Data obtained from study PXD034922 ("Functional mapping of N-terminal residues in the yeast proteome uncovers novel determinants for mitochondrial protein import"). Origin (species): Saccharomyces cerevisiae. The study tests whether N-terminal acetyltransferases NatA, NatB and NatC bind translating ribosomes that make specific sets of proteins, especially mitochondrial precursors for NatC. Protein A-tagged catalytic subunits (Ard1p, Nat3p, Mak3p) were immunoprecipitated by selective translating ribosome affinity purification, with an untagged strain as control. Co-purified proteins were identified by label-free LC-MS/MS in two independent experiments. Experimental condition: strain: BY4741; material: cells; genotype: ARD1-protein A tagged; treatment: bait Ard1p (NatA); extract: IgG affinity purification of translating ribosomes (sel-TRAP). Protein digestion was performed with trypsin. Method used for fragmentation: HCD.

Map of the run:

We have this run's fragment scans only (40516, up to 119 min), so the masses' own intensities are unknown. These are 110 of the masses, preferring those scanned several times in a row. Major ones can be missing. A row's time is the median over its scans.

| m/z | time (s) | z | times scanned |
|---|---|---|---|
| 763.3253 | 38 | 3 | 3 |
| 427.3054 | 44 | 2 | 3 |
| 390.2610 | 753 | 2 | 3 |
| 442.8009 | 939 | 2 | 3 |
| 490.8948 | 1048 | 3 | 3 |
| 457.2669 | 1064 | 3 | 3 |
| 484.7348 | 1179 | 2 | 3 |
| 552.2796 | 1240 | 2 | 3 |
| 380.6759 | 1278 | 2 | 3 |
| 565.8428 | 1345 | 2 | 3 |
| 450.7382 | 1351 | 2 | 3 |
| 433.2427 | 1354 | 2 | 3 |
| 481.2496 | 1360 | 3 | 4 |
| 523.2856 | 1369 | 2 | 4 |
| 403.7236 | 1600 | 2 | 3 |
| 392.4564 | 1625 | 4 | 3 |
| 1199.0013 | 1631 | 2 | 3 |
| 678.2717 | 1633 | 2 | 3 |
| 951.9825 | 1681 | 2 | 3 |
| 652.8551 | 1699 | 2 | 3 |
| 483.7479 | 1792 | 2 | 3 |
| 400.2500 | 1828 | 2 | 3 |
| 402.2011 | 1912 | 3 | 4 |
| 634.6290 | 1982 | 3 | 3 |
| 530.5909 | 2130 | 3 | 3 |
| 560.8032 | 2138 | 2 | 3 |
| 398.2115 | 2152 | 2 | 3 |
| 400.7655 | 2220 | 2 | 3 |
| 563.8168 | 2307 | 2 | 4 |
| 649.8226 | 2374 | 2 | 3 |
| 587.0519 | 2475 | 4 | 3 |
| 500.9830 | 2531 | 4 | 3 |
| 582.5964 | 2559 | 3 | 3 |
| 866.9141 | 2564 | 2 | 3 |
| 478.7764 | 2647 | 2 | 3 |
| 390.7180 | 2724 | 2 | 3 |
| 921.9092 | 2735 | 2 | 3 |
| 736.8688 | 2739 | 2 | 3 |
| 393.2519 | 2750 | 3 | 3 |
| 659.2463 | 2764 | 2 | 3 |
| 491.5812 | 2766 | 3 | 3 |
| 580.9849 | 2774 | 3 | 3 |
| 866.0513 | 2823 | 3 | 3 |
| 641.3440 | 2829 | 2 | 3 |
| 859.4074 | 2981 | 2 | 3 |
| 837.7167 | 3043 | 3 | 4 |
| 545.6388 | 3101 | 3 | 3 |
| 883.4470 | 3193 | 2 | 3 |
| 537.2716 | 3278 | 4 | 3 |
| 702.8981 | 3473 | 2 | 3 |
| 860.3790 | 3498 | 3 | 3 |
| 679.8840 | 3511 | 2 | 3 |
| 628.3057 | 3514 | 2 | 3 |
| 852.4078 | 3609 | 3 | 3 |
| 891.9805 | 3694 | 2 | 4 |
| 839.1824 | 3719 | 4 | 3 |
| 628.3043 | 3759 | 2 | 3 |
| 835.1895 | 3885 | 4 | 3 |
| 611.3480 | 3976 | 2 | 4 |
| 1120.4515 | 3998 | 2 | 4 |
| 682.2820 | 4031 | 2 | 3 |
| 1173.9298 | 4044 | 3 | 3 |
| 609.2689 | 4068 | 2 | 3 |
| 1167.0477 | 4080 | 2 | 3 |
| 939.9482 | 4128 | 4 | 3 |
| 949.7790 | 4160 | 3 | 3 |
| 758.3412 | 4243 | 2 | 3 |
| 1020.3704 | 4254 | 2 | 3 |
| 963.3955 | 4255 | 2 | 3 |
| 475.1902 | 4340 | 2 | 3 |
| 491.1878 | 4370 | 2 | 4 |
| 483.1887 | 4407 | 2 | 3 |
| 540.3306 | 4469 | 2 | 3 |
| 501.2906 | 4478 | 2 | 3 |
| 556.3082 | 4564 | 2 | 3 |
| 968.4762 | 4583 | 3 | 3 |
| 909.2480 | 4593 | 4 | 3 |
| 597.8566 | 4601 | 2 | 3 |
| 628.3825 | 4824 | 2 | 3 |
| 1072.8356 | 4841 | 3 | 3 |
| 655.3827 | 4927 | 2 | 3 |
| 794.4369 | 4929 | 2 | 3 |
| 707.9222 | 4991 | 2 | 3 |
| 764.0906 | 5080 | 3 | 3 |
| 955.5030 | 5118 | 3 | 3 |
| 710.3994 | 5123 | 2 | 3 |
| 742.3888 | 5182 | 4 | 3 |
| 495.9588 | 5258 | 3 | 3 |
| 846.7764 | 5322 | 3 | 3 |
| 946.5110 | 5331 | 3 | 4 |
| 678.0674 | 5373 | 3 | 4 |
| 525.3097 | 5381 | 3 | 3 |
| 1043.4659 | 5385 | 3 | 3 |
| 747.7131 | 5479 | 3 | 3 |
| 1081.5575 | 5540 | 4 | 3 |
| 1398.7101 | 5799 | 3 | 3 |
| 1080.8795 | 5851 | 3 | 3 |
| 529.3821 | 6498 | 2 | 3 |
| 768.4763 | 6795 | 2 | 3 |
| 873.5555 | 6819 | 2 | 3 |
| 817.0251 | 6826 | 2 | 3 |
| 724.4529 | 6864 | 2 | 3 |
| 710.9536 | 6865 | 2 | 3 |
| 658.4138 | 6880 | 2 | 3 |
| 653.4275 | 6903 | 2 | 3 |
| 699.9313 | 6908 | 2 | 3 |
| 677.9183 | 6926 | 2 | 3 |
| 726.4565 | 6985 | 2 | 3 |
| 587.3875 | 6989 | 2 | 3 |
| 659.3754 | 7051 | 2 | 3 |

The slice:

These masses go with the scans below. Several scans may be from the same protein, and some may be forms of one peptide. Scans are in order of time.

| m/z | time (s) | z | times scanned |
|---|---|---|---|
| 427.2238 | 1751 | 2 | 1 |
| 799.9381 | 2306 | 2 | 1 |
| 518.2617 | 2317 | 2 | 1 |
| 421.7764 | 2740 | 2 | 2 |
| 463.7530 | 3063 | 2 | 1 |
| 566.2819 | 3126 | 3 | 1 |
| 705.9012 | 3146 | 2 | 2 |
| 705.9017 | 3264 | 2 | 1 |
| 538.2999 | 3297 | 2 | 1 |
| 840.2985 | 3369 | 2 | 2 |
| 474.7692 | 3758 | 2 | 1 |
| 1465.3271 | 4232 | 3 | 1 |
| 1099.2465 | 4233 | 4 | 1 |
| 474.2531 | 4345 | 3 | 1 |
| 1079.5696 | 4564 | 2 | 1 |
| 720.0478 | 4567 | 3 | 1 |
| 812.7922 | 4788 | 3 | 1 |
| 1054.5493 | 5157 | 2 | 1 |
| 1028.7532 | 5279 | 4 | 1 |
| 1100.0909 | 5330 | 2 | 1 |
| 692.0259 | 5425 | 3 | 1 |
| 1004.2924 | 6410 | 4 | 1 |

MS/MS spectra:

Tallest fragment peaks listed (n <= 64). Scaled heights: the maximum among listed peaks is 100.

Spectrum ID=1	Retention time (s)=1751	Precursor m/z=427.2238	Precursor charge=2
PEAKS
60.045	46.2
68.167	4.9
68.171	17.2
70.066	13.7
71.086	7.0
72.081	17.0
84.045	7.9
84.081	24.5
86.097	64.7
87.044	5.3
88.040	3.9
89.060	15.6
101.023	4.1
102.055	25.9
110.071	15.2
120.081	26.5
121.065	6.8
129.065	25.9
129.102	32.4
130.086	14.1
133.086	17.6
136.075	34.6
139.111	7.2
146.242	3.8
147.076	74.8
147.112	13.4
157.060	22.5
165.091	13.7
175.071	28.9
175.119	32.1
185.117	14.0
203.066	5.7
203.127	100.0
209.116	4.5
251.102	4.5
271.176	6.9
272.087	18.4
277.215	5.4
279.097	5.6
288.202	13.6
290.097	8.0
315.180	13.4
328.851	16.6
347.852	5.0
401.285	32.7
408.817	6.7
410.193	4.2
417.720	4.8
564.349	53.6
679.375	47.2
Peaks accounted for: [(175.119, "y1"), (288.202, "y2"), (401.285, "y3"), (564.349, "y4"), (679.375, "y5"), (175.071, "b2"), (290.097, "b3"), (271.176, "y2-NH3"), (157.060, "b2-H2O"), (272.087, "b3-H2O"), (60.045, "a1"), (147.076, "a2"), (203.066, "internal-SD"), (251.102, "internal-DY-CO"), (279.097, "internal-DY"), (86.097, "imm(L/I)"), (88.040, "imm(D)"), (136.075, "imm(Y)")]
Sequence: SSDYLIR - 0.98

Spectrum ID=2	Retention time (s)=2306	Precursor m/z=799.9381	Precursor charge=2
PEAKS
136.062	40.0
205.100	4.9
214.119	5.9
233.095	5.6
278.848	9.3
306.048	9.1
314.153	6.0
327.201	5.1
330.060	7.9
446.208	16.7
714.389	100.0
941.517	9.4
Peaks accounted for: -
Sequence: unassigned

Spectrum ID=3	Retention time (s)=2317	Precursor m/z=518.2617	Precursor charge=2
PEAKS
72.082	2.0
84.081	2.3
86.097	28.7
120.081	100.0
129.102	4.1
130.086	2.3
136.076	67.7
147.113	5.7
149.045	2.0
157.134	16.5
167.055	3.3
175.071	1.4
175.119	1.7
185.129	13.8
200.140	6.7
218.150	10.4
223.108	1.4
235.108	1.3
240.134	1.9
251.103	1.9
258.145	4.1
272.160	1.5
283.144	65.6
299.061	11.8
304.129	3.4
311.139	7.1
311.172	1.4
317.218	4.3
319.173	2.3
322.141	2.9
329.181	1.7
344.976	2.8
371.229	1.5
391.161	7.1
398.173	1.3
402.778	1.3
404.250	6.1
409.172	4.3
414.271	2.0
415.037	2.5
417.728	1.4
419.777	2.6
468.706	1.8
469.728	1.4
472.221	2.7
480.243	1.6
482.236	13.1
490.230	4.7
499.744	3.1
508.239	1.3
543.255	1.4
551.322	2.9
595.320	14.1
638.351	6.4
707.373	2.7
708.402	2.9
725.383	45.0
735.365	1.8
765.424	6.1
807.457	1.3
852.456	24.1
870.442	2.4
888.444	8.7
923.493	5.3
Peaks accounted for: [(147.113, "y1"), (218.150, "y2"), (317.218, "y3"), (404.250, "y4"), (551.322, "y5"), (638.351, "y6"), (725.383, "y7"), (888.444, "y8"), (311.139, "b2"), (398.173, "b3"), (129.102, "y1-H2O"), (130.086, "y1-NH3"), (200.140, "y2-H2O"), (707.373, "y7-H2O"), (870.442, "y8-H2O"), (283.144, "a2"), (175.071, "internal-SS"), (223.108, "internal-YS-CO"), (235.108, "internal-SF"), (240.134, "internal-SVA-H2O"), (251.103, "internal-YS"), (258.145, "internal-SVA"), (304.129, "internal-SSF-H2O"), (322.141, "internal-SSF"), (409.172, "internal-SSFS"), (72.082, "imm(V)"), (84.081, "imm(K-NH3)"), (120.081, "imm(F)"), (136.076, "imm(Y)")]
Sequence: FYSSFSVAK - 0.99
Probably co-isolated: LASGLLYSGR, 2+, precursor 518.79. Ions: y1 175.119, b2 185.129, b3 272.160, y3 319.173, b4 329.181, y4 482.236, y5 595.320, y6 708.402, y7 765.424, y8 852.456, y9 923.493

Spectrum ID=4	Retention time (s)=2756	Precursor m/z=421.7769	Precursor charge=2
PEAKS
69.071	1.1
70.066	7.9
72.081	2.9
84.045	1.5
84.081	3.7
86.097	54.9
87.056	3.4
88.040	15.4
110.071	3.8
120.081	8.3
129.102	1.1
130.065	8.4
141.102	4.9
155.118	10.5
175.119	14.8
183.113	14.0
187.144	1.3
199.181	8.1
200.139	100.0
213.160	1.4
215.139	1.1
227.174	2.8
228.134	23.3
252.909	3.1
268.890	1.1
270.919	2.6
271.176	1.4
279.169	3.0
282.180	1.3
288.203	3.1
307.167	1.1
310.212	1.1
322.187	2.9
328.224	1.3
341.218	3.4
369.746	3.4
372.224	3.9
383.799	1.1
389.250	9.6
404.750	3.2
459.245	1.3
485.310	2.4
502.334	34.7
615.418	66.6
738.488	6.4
Peaks accounted for: [(175.119, "y1"), (288.203, "y2"), (389.250, "y3"), (502.334, "y4"), (615.418, "y5"), (228.134, "b2"), (341.218, "b3"), (271.176, "y2-NH3"), (372.224, "y3-NH3"), (485.310, "y4-NH3"), (87.056, "a1"), (200.139, "a2"), (187.144, "internal-LT-CO"), (199.181, "internal-II-CO"), (215.139, "internal-LT"), (227.174, "internal-II"), (310.212, "internal-ILT-H2O"), (328.224, "internal-ILT"), (86.097, "imm(L/I)")]
Sequence: NIILTLR - 0.95

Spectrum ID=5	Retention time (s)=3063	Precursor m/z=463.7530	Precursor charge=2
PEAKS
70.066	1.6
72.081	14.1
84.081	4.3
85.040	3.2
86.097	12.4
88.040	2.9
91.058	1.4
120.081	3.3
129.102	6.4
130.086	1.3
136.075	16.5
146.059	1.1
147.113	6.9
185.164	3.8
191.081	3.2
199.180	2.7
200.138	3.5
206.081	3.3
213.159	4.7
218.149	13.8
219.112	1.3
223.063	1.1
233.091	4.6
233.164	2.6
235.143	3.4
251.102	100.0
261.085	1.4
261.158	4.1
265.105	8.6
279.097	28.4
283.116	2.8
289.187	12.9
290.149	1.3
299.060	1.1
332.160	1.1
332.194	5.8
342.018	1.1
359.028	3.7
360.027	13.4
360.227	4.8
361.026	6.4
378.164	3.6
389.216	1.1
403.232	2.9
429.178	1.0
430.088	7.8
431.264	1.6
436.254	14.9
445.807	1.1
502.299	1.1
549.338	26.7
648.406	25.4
Peaks accounted for: [(147.113, "y1"), (218.149, "y2"), (289.187, "y3"), (436.254, "y4"), (549.338, "y5"), (648.406, "y6"), (279.097, "b2"), (378.164, "b3"), (129.102, "y1-H2O"), (130.086, "y1-NH3"), (200.138, "y2-H2O"), (261.085, "b2-H2O"), (88.040, "a1"), (251.102, "a2"), (185.164, "internal-VL-CO"), (213.159, "internal-VL"), (219.112, "internal-FA"), (233.164, "internal-LF-CO"), (261.158, "internal-LF"), (290.149, "internal-FAA"), (332.194, "internal-LFA"), (360.227, "internal-VLF"), (403.232, "internal-LFAA"), (431.264, "internal-VLFA"), (72.081, "imm(V)"), (84.081, "imm(K-NH3)"), (86.097, "imm(L/I)"), (120.081, "imm(F)"), (136.075, "imm(Y)")]
Sequence: DYVLFAAK - 0.99

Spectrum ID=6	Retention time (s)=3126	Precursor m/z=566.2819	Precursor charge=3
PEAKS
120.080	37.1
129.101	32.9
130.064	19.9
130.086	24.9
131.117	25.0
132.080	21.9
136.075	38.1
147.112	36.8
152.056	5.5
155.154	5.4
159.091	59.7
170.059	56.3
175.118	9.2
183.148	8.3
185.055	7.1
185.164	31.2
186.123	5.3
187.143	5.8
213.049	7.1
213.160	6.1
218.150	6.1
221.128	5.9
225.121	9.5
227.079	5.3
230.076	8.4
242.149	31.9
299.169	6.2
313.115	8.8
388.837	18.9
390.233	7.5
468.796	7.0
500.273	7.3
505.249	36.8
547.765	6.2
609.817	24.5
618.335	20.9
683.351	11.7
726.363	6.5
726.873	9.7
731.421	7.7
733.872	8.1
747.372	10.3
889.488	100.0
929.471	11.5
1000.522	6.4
Peaks accounted for: [(147.112, "y1"), (390.233, "y4"), (609.817, "y11(2+)"), (683.351, "y12(2+)"), (733.872, "y13(2+)"), (230.076, "b2"), (129.101, "y1-H2O"), (130.086, "y1-NH3"), (213.049, "b2-NH3"), (313.115, "b3-H2O"), (120.080, "imm(F)")]
Sequence: DNTFTEVLRDDVGSK at M+1 - 0.90

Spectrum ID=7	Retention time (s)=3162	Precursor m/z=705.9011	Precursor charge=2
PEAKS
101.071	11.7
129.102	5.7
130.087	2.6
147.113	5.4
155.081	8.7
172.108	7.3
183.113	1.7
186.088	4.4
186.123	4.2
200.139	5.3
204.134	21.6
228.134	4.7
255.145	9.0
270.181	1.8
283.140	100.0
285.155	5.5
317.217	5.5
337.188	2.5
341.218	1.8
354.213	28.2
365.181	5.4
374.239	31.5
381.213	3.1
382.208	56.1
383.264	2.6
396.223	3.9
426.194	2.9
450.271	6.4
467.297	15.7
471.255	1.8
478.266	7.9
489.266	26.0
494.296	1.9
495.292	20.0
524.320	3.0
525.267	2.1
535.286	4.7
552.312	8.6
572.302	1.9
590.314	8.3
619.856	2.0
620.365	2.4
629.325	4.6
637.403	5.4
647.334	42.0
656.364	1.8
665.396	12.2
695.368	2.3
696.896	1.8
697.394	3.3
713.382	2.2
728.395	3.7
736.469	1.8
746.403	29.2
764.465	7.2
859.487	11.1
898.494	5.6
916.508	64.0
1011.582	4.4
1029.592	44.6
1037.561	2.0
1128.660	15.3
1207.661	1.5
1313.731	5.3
Peaks accounted for: [(147.113, "y1"), (489.266, "y5"), (746.403, "y7"), (186.123, "b2"), (354.213, "b4"), (665.396, "b7"), (129.102, "y1-H2O"), (130.087, "y1-NH3"), (471.255, "y5-H2O"), (728.395, "y7-H2O"), (1207.661, "y12-H2O"), (337.188, "b4-NH3"), (637.403, "a7"), (696.896, "prec-H2O(2+)")]
Sequence: GKAPPLTKEGPTSK - 0.50 or GKAPPTLKEGPTSK - 0.40
The peaks leave doubt about the order of one residue pair.

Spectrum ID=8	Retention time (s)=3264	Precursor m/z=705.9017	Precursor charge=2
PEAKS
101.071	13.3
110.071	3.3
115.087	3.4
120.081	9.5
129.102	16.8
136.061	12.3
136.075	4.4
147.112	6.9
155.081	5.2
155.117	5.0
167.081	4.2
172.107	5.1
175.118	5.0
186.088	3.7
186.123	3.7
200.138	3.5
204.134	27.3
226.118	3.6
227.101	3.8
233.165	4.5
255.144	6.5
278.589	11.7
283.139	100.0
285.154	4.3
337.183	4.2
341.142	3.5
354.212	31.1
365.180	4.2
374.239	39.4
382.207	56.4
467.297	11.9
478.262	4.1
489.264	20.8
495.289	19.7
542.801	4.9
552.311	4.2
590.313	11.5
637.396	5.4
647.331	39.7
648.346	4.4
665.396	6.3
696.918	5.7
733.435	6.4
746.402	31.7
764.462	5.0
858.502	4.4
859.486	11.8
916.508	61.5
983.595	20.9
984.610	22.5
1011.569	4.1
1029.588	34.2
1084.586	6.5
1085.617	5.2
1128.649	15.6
Peaks accounted for: [(147.112, "y1"), (489.264, "y5"), (746.402, "y7"), (186.123, "b2"), (354.212, "b4"), (665.396, "b7"), (129.102, "y1-H2O"), (337.183, "b4-NH3")]
Sequence: GKAPPLTKEGPTSK - 0.80 or GKAPPTLKEGPTSK - 0.10
The peaks leave doubt about the order of one residue pair.

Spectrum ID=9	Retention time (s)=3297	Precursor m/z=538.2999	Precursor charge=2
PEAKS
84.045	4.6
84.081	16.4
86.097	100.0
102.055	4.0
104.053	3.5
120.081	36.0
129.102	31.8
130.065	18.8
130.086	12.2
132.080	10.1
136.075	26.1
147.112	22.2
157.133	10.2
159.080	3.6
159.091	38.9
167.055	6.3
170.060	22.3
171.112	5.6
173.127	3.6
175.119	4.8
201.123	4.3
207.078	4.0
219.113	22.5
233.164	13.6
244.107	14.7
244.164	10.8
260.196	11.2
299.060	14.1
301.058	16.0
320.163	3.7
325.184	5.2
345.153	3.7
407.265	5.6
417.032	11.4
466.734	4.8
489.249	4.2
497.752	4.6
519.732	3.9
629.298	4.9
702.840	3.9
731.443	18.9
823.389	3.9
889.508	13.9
Peaks accounted for: [(147.112, "y1"), (260.196, "y2"), (407.265, "y3"), (731.443, "y6"), (889.508, "y8"), (244.107, "b2"), (345.153, "b3"), (129.102, "y1-H2O"), (130.086, "y1-NH3"), (325.184, "internal-PNI"), (84.081, "imm(K-NH3)"), (86.097, "imm(L/I)"), (120.081, "imm(F)"), (159.091, "imm(W)")]
Sequence: WGTPNIFIK - 0.99

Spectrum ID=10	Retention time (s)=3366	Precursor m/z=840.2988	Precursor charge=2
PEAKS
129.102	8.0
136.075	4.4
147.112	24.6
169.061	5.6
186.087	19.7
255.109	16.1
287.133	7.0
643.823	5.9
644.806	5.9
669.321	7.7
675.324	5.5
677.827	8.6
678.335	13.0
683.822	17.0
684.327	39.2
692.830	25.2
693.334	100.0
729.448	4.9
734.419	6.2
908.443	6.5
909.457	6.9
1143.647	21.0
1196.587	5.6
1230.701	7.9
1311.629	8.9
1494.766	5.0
Peaks accounted for: -
Sequence: unknown

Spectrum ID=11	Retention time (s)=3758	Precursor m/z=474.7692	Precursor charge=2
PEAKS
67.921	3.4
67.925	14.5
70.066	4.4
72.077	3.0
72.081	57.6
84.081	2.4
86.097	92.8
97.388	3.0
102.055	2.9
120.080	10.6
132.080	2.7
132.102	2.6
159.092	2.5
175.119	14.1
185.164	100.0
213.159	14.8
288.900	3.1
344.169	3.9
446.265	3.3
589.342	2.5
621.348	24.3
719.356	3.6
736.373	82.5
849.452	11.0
Peaks accounted for: [(175.119, "y1"), (621.348, "y4"), (736.373, "y5"), (849.452, "y6"), (213.159, "b2"), (344.169, "y2-NH3"), (719.356, "y5-NH3"), (185.164, "a2"), (72.081, "imm(V)"), (86.097, "imm(L/I)"), (120.080, "imm(F)"), (159.092, "imm(W)")]
Sequence: VIDFLWR - 0.99

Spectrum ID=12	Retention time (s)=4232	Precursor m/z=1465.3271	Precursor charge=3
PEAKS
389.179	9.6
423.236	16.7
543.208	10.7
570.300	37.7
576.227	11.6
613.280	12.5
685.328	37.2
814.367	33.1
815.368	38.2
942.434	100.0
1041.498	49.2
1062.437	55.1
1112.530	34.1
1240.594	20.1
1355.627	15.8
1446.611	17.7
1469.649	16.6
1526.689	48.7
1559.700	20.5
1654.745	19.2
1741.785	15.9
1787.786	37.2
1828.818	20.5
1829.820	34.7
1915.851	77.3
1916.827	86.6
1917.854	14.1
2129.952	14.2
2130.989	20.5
Peaks accounted for: [(423.236, "y3"), (570.300, "y4"), (685.328, "y5"), (814.367, "y6"), (942.434, "y7"), (1041.498, "y8"), (1112.530, "y9"), (1240.594, "y10"), (1355.627, "y11"), (1469.649, "y12"), (1526.689, "y13"), (1654.745, "y14"), (1741.785, "y15"), (1828.818, "y16"), (1915.851, "y17"), (2129.952, "y19"), (543.208, "b5"), (1062.437, "b9"), (1446.611, "b13"), (1559.700, "b14"), (1787.786, "b16"), (2130.989, "y39-H2O(2+)"), (576.227, "internal-PESFD"), (613.280, "internal-PTADLD"), (815.368, "y6 M+1"), (1829.820, "y16 M+1")]
Sequence: NDPESFDKEPTADLDISANGFTISSSQGNDQAVQEDFFTR at M+1 - 0.80 or NDPESFDKEPTADLDISAN[Deamidated]GFTISSSQGNDQAVQEDFFTR - 0.20
The extra dalton could be deamidation or an isotope peak.

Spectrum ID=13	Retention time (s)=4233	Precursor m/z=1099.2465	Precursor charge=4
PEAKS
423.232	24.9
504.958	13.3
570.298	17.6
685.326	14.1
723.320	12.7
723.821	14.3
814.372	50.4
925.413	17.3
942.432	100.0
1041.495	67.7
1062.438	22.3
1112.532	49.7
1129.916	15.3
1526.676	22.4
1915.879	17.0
Peaks accounted for: [(423.232, "y3"), (570.298, "y4"), (685.326, "y5"), (814.372, "y6"), (942.432, "y7"), (1041.495, "y8"), (1112.532, "y9"), (1526.676, "y13"), (1062.438, "b9"), (925.413, "y7-NH3")]
Sequence: NDPESFDKEPTADLDISANGFTISSSQGNDQAVQEDFFTR at M+1 - 0.60 or NDPESFDKEPTADLDISAN[Deamidated]GFTISSSQGNDQAVQEDFFTR - 0.30
The extra dalton could be deamidation or an isotope peak.

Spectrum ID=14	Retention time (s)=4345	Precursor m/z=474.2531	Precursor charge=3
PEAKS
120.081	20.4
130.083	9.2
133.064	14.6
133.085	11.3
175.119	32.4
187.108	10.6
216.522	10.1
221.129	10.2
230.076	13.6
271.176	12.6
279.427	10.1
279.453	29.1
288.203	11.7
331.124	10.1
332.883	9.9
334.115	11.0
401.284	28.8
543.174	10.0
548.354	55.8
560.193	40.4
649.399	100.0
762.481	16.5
Peaks accounted for: [(175.119, "y1"), (288.203, "y2"), (401.284, "y3"), (548.354, "y4"), (649.399, "y5"), (762.481, "y6"), (230.076, "b2"), (560.193, "b5"), (271.176, "y2-NH3"), (543.174, "b5-NH3"), (331.124, "internal-DSQ"), (120.081, "imm(F)")]
Sequence: NDSQDVITFLLR - 0.99

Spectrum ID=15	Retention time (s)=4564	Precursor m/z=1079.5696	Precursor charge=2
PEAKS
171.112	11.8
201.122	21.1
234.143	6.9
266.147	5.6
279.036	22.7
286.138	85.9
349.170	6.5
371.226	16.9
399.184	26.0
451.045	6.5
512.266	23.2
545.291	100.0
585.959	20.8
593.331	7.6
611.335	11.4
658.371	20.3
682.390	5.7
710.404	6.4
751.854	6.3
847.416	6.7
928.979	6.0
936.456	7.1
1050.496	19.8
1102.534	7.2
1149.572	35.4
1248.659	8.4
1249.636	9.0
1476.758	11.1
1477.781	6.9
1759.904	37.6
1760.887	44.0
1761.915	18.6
Peaks accounted for: [(234.143, "y2"), (349.170, "y3"), (545.291, "y5"), (658.371, "y6"), (936.456, "y8"), (1050.496, "y9"), (1149.572, "y10"), (1248.659, "y11"), (1476.758, "y13"), (1759.904, "y16"), (171.112, "b2"), (286.138, "b3"), (399.184, "internal-PSVD"), (512.266, "internal-PSVDI"), (611.335, "internal-PSVDIV")]
Sequence: GLDIPSVDIVVNYDIPVDSK - 0.99

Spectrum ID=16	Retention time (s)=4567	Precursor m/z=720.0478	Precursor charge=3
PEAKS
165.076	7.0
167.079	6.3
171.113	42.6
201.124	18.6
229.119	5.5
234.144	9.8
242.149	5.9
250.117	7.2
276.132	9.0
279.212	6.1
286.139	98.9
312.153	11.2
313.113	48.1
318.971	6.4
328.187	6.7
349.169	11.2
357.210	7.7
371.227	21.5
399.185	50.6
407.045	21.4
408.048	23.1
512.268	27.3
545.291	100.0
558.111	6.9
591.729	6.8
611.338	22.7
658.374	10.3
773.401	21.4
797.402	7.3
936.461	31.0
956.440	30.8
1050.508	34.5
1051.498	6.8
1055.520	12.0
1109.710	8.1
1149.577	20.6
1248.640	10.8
Same neutral mass as scan 15, in a different charge state and at about the same time. Recurring here: scan 15's y2, y3, y5, y6, y8, y9, y10 and y11.
Peaks accounted for: [(234.144, "y2"), (349.169, "y3"), (545.291, "y5"), (658.374, "y6"), (773.401, "y7"), (936.461, "y8"), (1050.508, "y9"), (1149.577, "y10"), (1248.640, "y11"), (171.113, "b2"), (286.139, "b3"), (797.402, "b8"), (201.124, "internal-LD-CO"), (229.119, "internal-LD"), (312.153, "internal-PVD"), (328.187, "internal-VDI"), (399.185, "internal-PSVD"), (512.268, "internal-PSVDI"), (611.338, "internal-PSVDIV")]
Sequence: GLDIPSVDIVVNYDIPVDSK - 0.99

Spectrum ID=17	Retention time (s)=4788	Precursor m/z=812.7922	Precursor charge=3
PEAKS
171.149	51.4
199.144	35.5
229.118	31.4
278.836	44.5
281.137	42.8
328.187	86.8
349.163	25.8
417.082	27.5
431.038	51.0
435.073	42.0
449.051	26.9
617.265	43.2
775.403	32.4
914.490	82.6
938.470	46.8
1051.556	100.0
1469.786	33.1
Peaks accounted for: [(914.490, "y8"), (1469.786, "y13"), (199.144, "b2"), (328.187, "b3"), (171.149, "a2")]
Sequence: VVEVLQSVIAELEIPAKLNDEK - 0.60

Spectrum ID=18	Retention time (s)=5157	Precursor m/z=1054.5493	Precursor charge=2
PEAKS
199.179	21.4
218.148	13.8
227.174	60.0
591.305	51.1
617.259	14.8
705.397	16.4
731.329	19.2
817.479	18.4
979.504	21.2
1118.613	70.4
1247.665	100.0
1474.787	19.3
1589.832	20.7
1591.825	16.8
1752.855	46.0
Peaks accounted for: [(591.305, "y5"), (817.479, "y7"), (1118.613, "y10"), (1247.665, "y11"), (1474.787, "y13"), (1589.832, "y14"), (1752.855, "y15"), (227.174, "b2"), (731.329, "b6-NH3"), (199.179, "a2")]
Sequence: LLEYDNIEGMILLSELSR - 0.90

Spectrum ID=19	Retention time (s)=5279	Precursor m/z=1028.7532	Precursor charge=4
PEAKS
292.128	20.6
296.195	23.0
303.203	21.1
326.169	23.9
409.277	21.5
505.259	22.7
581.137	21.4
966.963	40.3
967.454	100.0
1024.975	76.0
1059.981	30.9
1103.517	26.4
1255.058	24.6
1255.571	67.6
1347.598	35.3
Peaks accounted for: [(303.203, "y3"), (505.259, "y5"), (1103.517, "y10"), (1347.598, "y12"), (966.963, "y17(2+)"), (1059.981, "y19(2+)"), (1255.058, "y22(2+)"), (296.195, "b3-H2O"), (409.277, "b4-H2O"), (292.128, "internal-YQ"), (326.169, "internal-DPI"), (1255.571, "y22(2+) M+1")]
Sequence: LLSILDQTIDTYQVNEFADPIDFIEDEPKEDSDGVK - 0.60

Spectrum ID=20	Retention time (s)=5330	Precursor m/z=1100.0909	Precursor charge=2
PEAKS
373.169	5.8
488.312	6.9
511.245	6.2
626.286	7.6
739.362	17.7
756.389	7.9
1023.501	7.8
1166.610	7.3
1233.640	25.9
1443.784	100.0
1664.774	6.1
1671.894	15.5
Peaks accounted for: [(488.312, "y4"), (1023.501, "y9"), (1233.640, "y11"), (1443.784, "y13"), (1671.894, "y15"), (756.389, "b8"), (511.245, "b6-NH3"), (626.286, "b7-NH3"), (739.362, "b8-NH3"), (373.169, "internal-SGID")]
Sequence: GNVSGIDIPLPIGSFEDLISR - 0.90

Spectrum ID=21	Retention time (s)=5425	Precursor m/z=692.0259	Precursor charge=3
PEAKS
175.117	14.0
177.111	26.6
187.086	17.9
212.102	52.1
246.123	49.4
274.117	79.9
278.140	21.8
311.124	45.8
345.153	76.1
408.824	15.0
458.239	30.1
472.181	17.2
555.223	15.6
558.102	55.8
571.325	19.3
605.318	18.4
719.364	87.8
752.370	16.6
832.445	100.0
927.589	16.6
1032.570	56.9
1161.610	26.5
Peaks accounted for: [(175.117, "y1"), (605.318, "y5"), (719.364, "y6"), (832.445, "y7"), (1032.570, "y9"), (1161.610, "y10"), (752.370, "y13(2+)"), (274.117, "b2"), (345.153, "b3"), (458.239, "b4"), (571.325, "b5"), (246.123, "a2"), (212.102, "internal-PN"), (472.181, "internal-PNME")]
Sequence: SWALLPNMETVLNSLTER - 0.99

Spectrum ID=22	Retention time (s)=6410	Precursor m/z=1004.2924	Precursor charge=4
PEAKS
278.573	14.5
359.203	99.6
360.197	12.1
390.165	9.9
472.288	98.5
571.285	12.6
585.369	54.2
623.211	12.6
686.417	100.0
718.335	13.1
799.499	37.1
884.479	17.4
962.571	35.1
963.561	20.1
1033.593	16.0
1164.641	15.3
Peaks accounted for: [(359.203, "y3"), (472.288, "y4"), (585.369, "y5"), (686.417, "y6"), (799.499, "y7"), (962.571, "y8"), (1033.593, "y9"), (1164.641, "y10"), (571.285, "b5"), (884.479, "b8"), (390.165, "internal-PYE")]
Sequence: TVNQQSLISTLEELLTVAEKPYEFIMAYLTLIPSR at M+3 - 0.90

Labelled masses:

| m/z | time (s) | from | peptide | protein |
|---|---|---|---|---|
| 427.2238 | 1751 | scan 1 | SSDYLIR | NIP1 |
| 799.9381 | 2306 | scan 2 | unassigned | - |
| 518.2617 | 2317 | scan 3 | FYSSFSVAK | NIP1 |
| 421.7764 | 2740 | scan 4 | NIILTLR | RRP3 (or a close relative) |
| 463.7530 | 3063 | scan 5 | DYVLFAAK | NIP1 |
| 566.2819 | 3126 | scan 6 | DNTFTEVLRDDVGSK at M+1 | CAF40 |
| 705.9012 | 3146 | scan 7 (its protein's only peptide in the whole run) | GKAPPLTKEGPTSK (uncertain) | CDC50, if the peptide is right (rests on one peptide) |
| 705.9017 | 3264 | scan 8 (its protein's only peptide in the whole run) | GKAPPLTKEGPTSK (uncertain) | CDC50, if the peptide is right (rests on one peptide) |
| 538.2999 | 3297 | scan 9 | WGTPNIFIK | NIP1 |
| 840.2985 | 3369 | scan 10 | unassigned | - |
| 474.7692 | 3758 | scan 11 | VIDFLWR | MTC5 |
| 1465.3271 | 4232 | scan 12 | NDPESFDKEPTADLDISANGFTISSSQGNDQAVQEDFFTR at M+1 (uncertain) | NIP1 |
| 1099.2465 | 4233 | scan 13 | NDPESFDKEPTADLDISANGFTISSSQGNDQAVQEDFFTR at M+1 (uncertain) | NIP1 |
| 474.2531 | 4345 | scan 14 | NDSQDVITFLLR | CAF40 |
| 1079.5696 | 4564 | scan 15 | GLDIPSVDIVVNYDIPVDSK | RRP3 |
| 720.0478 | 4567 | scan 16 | GLDIPSVDIVVNYDIPVDSK | RRP3 |
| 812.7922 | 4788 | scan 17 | VVEVLQSVIAELEIPAKLNDEK (uncertain) | NIP1, if the peptide is right |
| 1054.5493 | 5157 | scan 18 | LLEYDNIEGMILLSELSR | SUI2 |
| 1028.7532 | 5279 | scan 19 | LLSILDQTIDTYQVNEFADPIDFIEDEPKEDSDGVK (uncertain) | NIP1, if the peptide is right |
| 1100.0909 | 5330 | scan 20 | GNVSGIDIPLPIGSFEDLISR | ROK1 |
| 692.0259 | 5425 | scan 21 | SWALLPNMETVLNSLTER | NIP1 |
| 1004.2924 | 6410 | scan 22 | TVNQQSLISTLEELLTVAEKPYEFIMAYLTLIPSR at M+3 | NIP1 |

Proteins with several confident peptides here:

- Scans 1, 3, 5, 9, 12, 13, 21 and 22: 7 peptides of Eukaryotic translation initiation factor 3 subunit C (NIP1, P32497). These scans cover residues 161-169, 218-257, 269-303, 391-397, 673-680, 699-716 and 732-740 of its 812 residues. Scans 17 and 19 may belong here too.
- Scans 4, 15 and 16: 2 peptides of ATP-dependent rRNA helicase RRP3 (RRP3, P38712). These scans cover residues 384-403 and 452-458 of its 501 residues. 1 of the peptides could also come from a close relative.
- Scans 6 and 14: 2 peptides of Protein CAF40 (CAF40, P53829). These scans cover residues 233-244 and 344-358 of its 373 residues.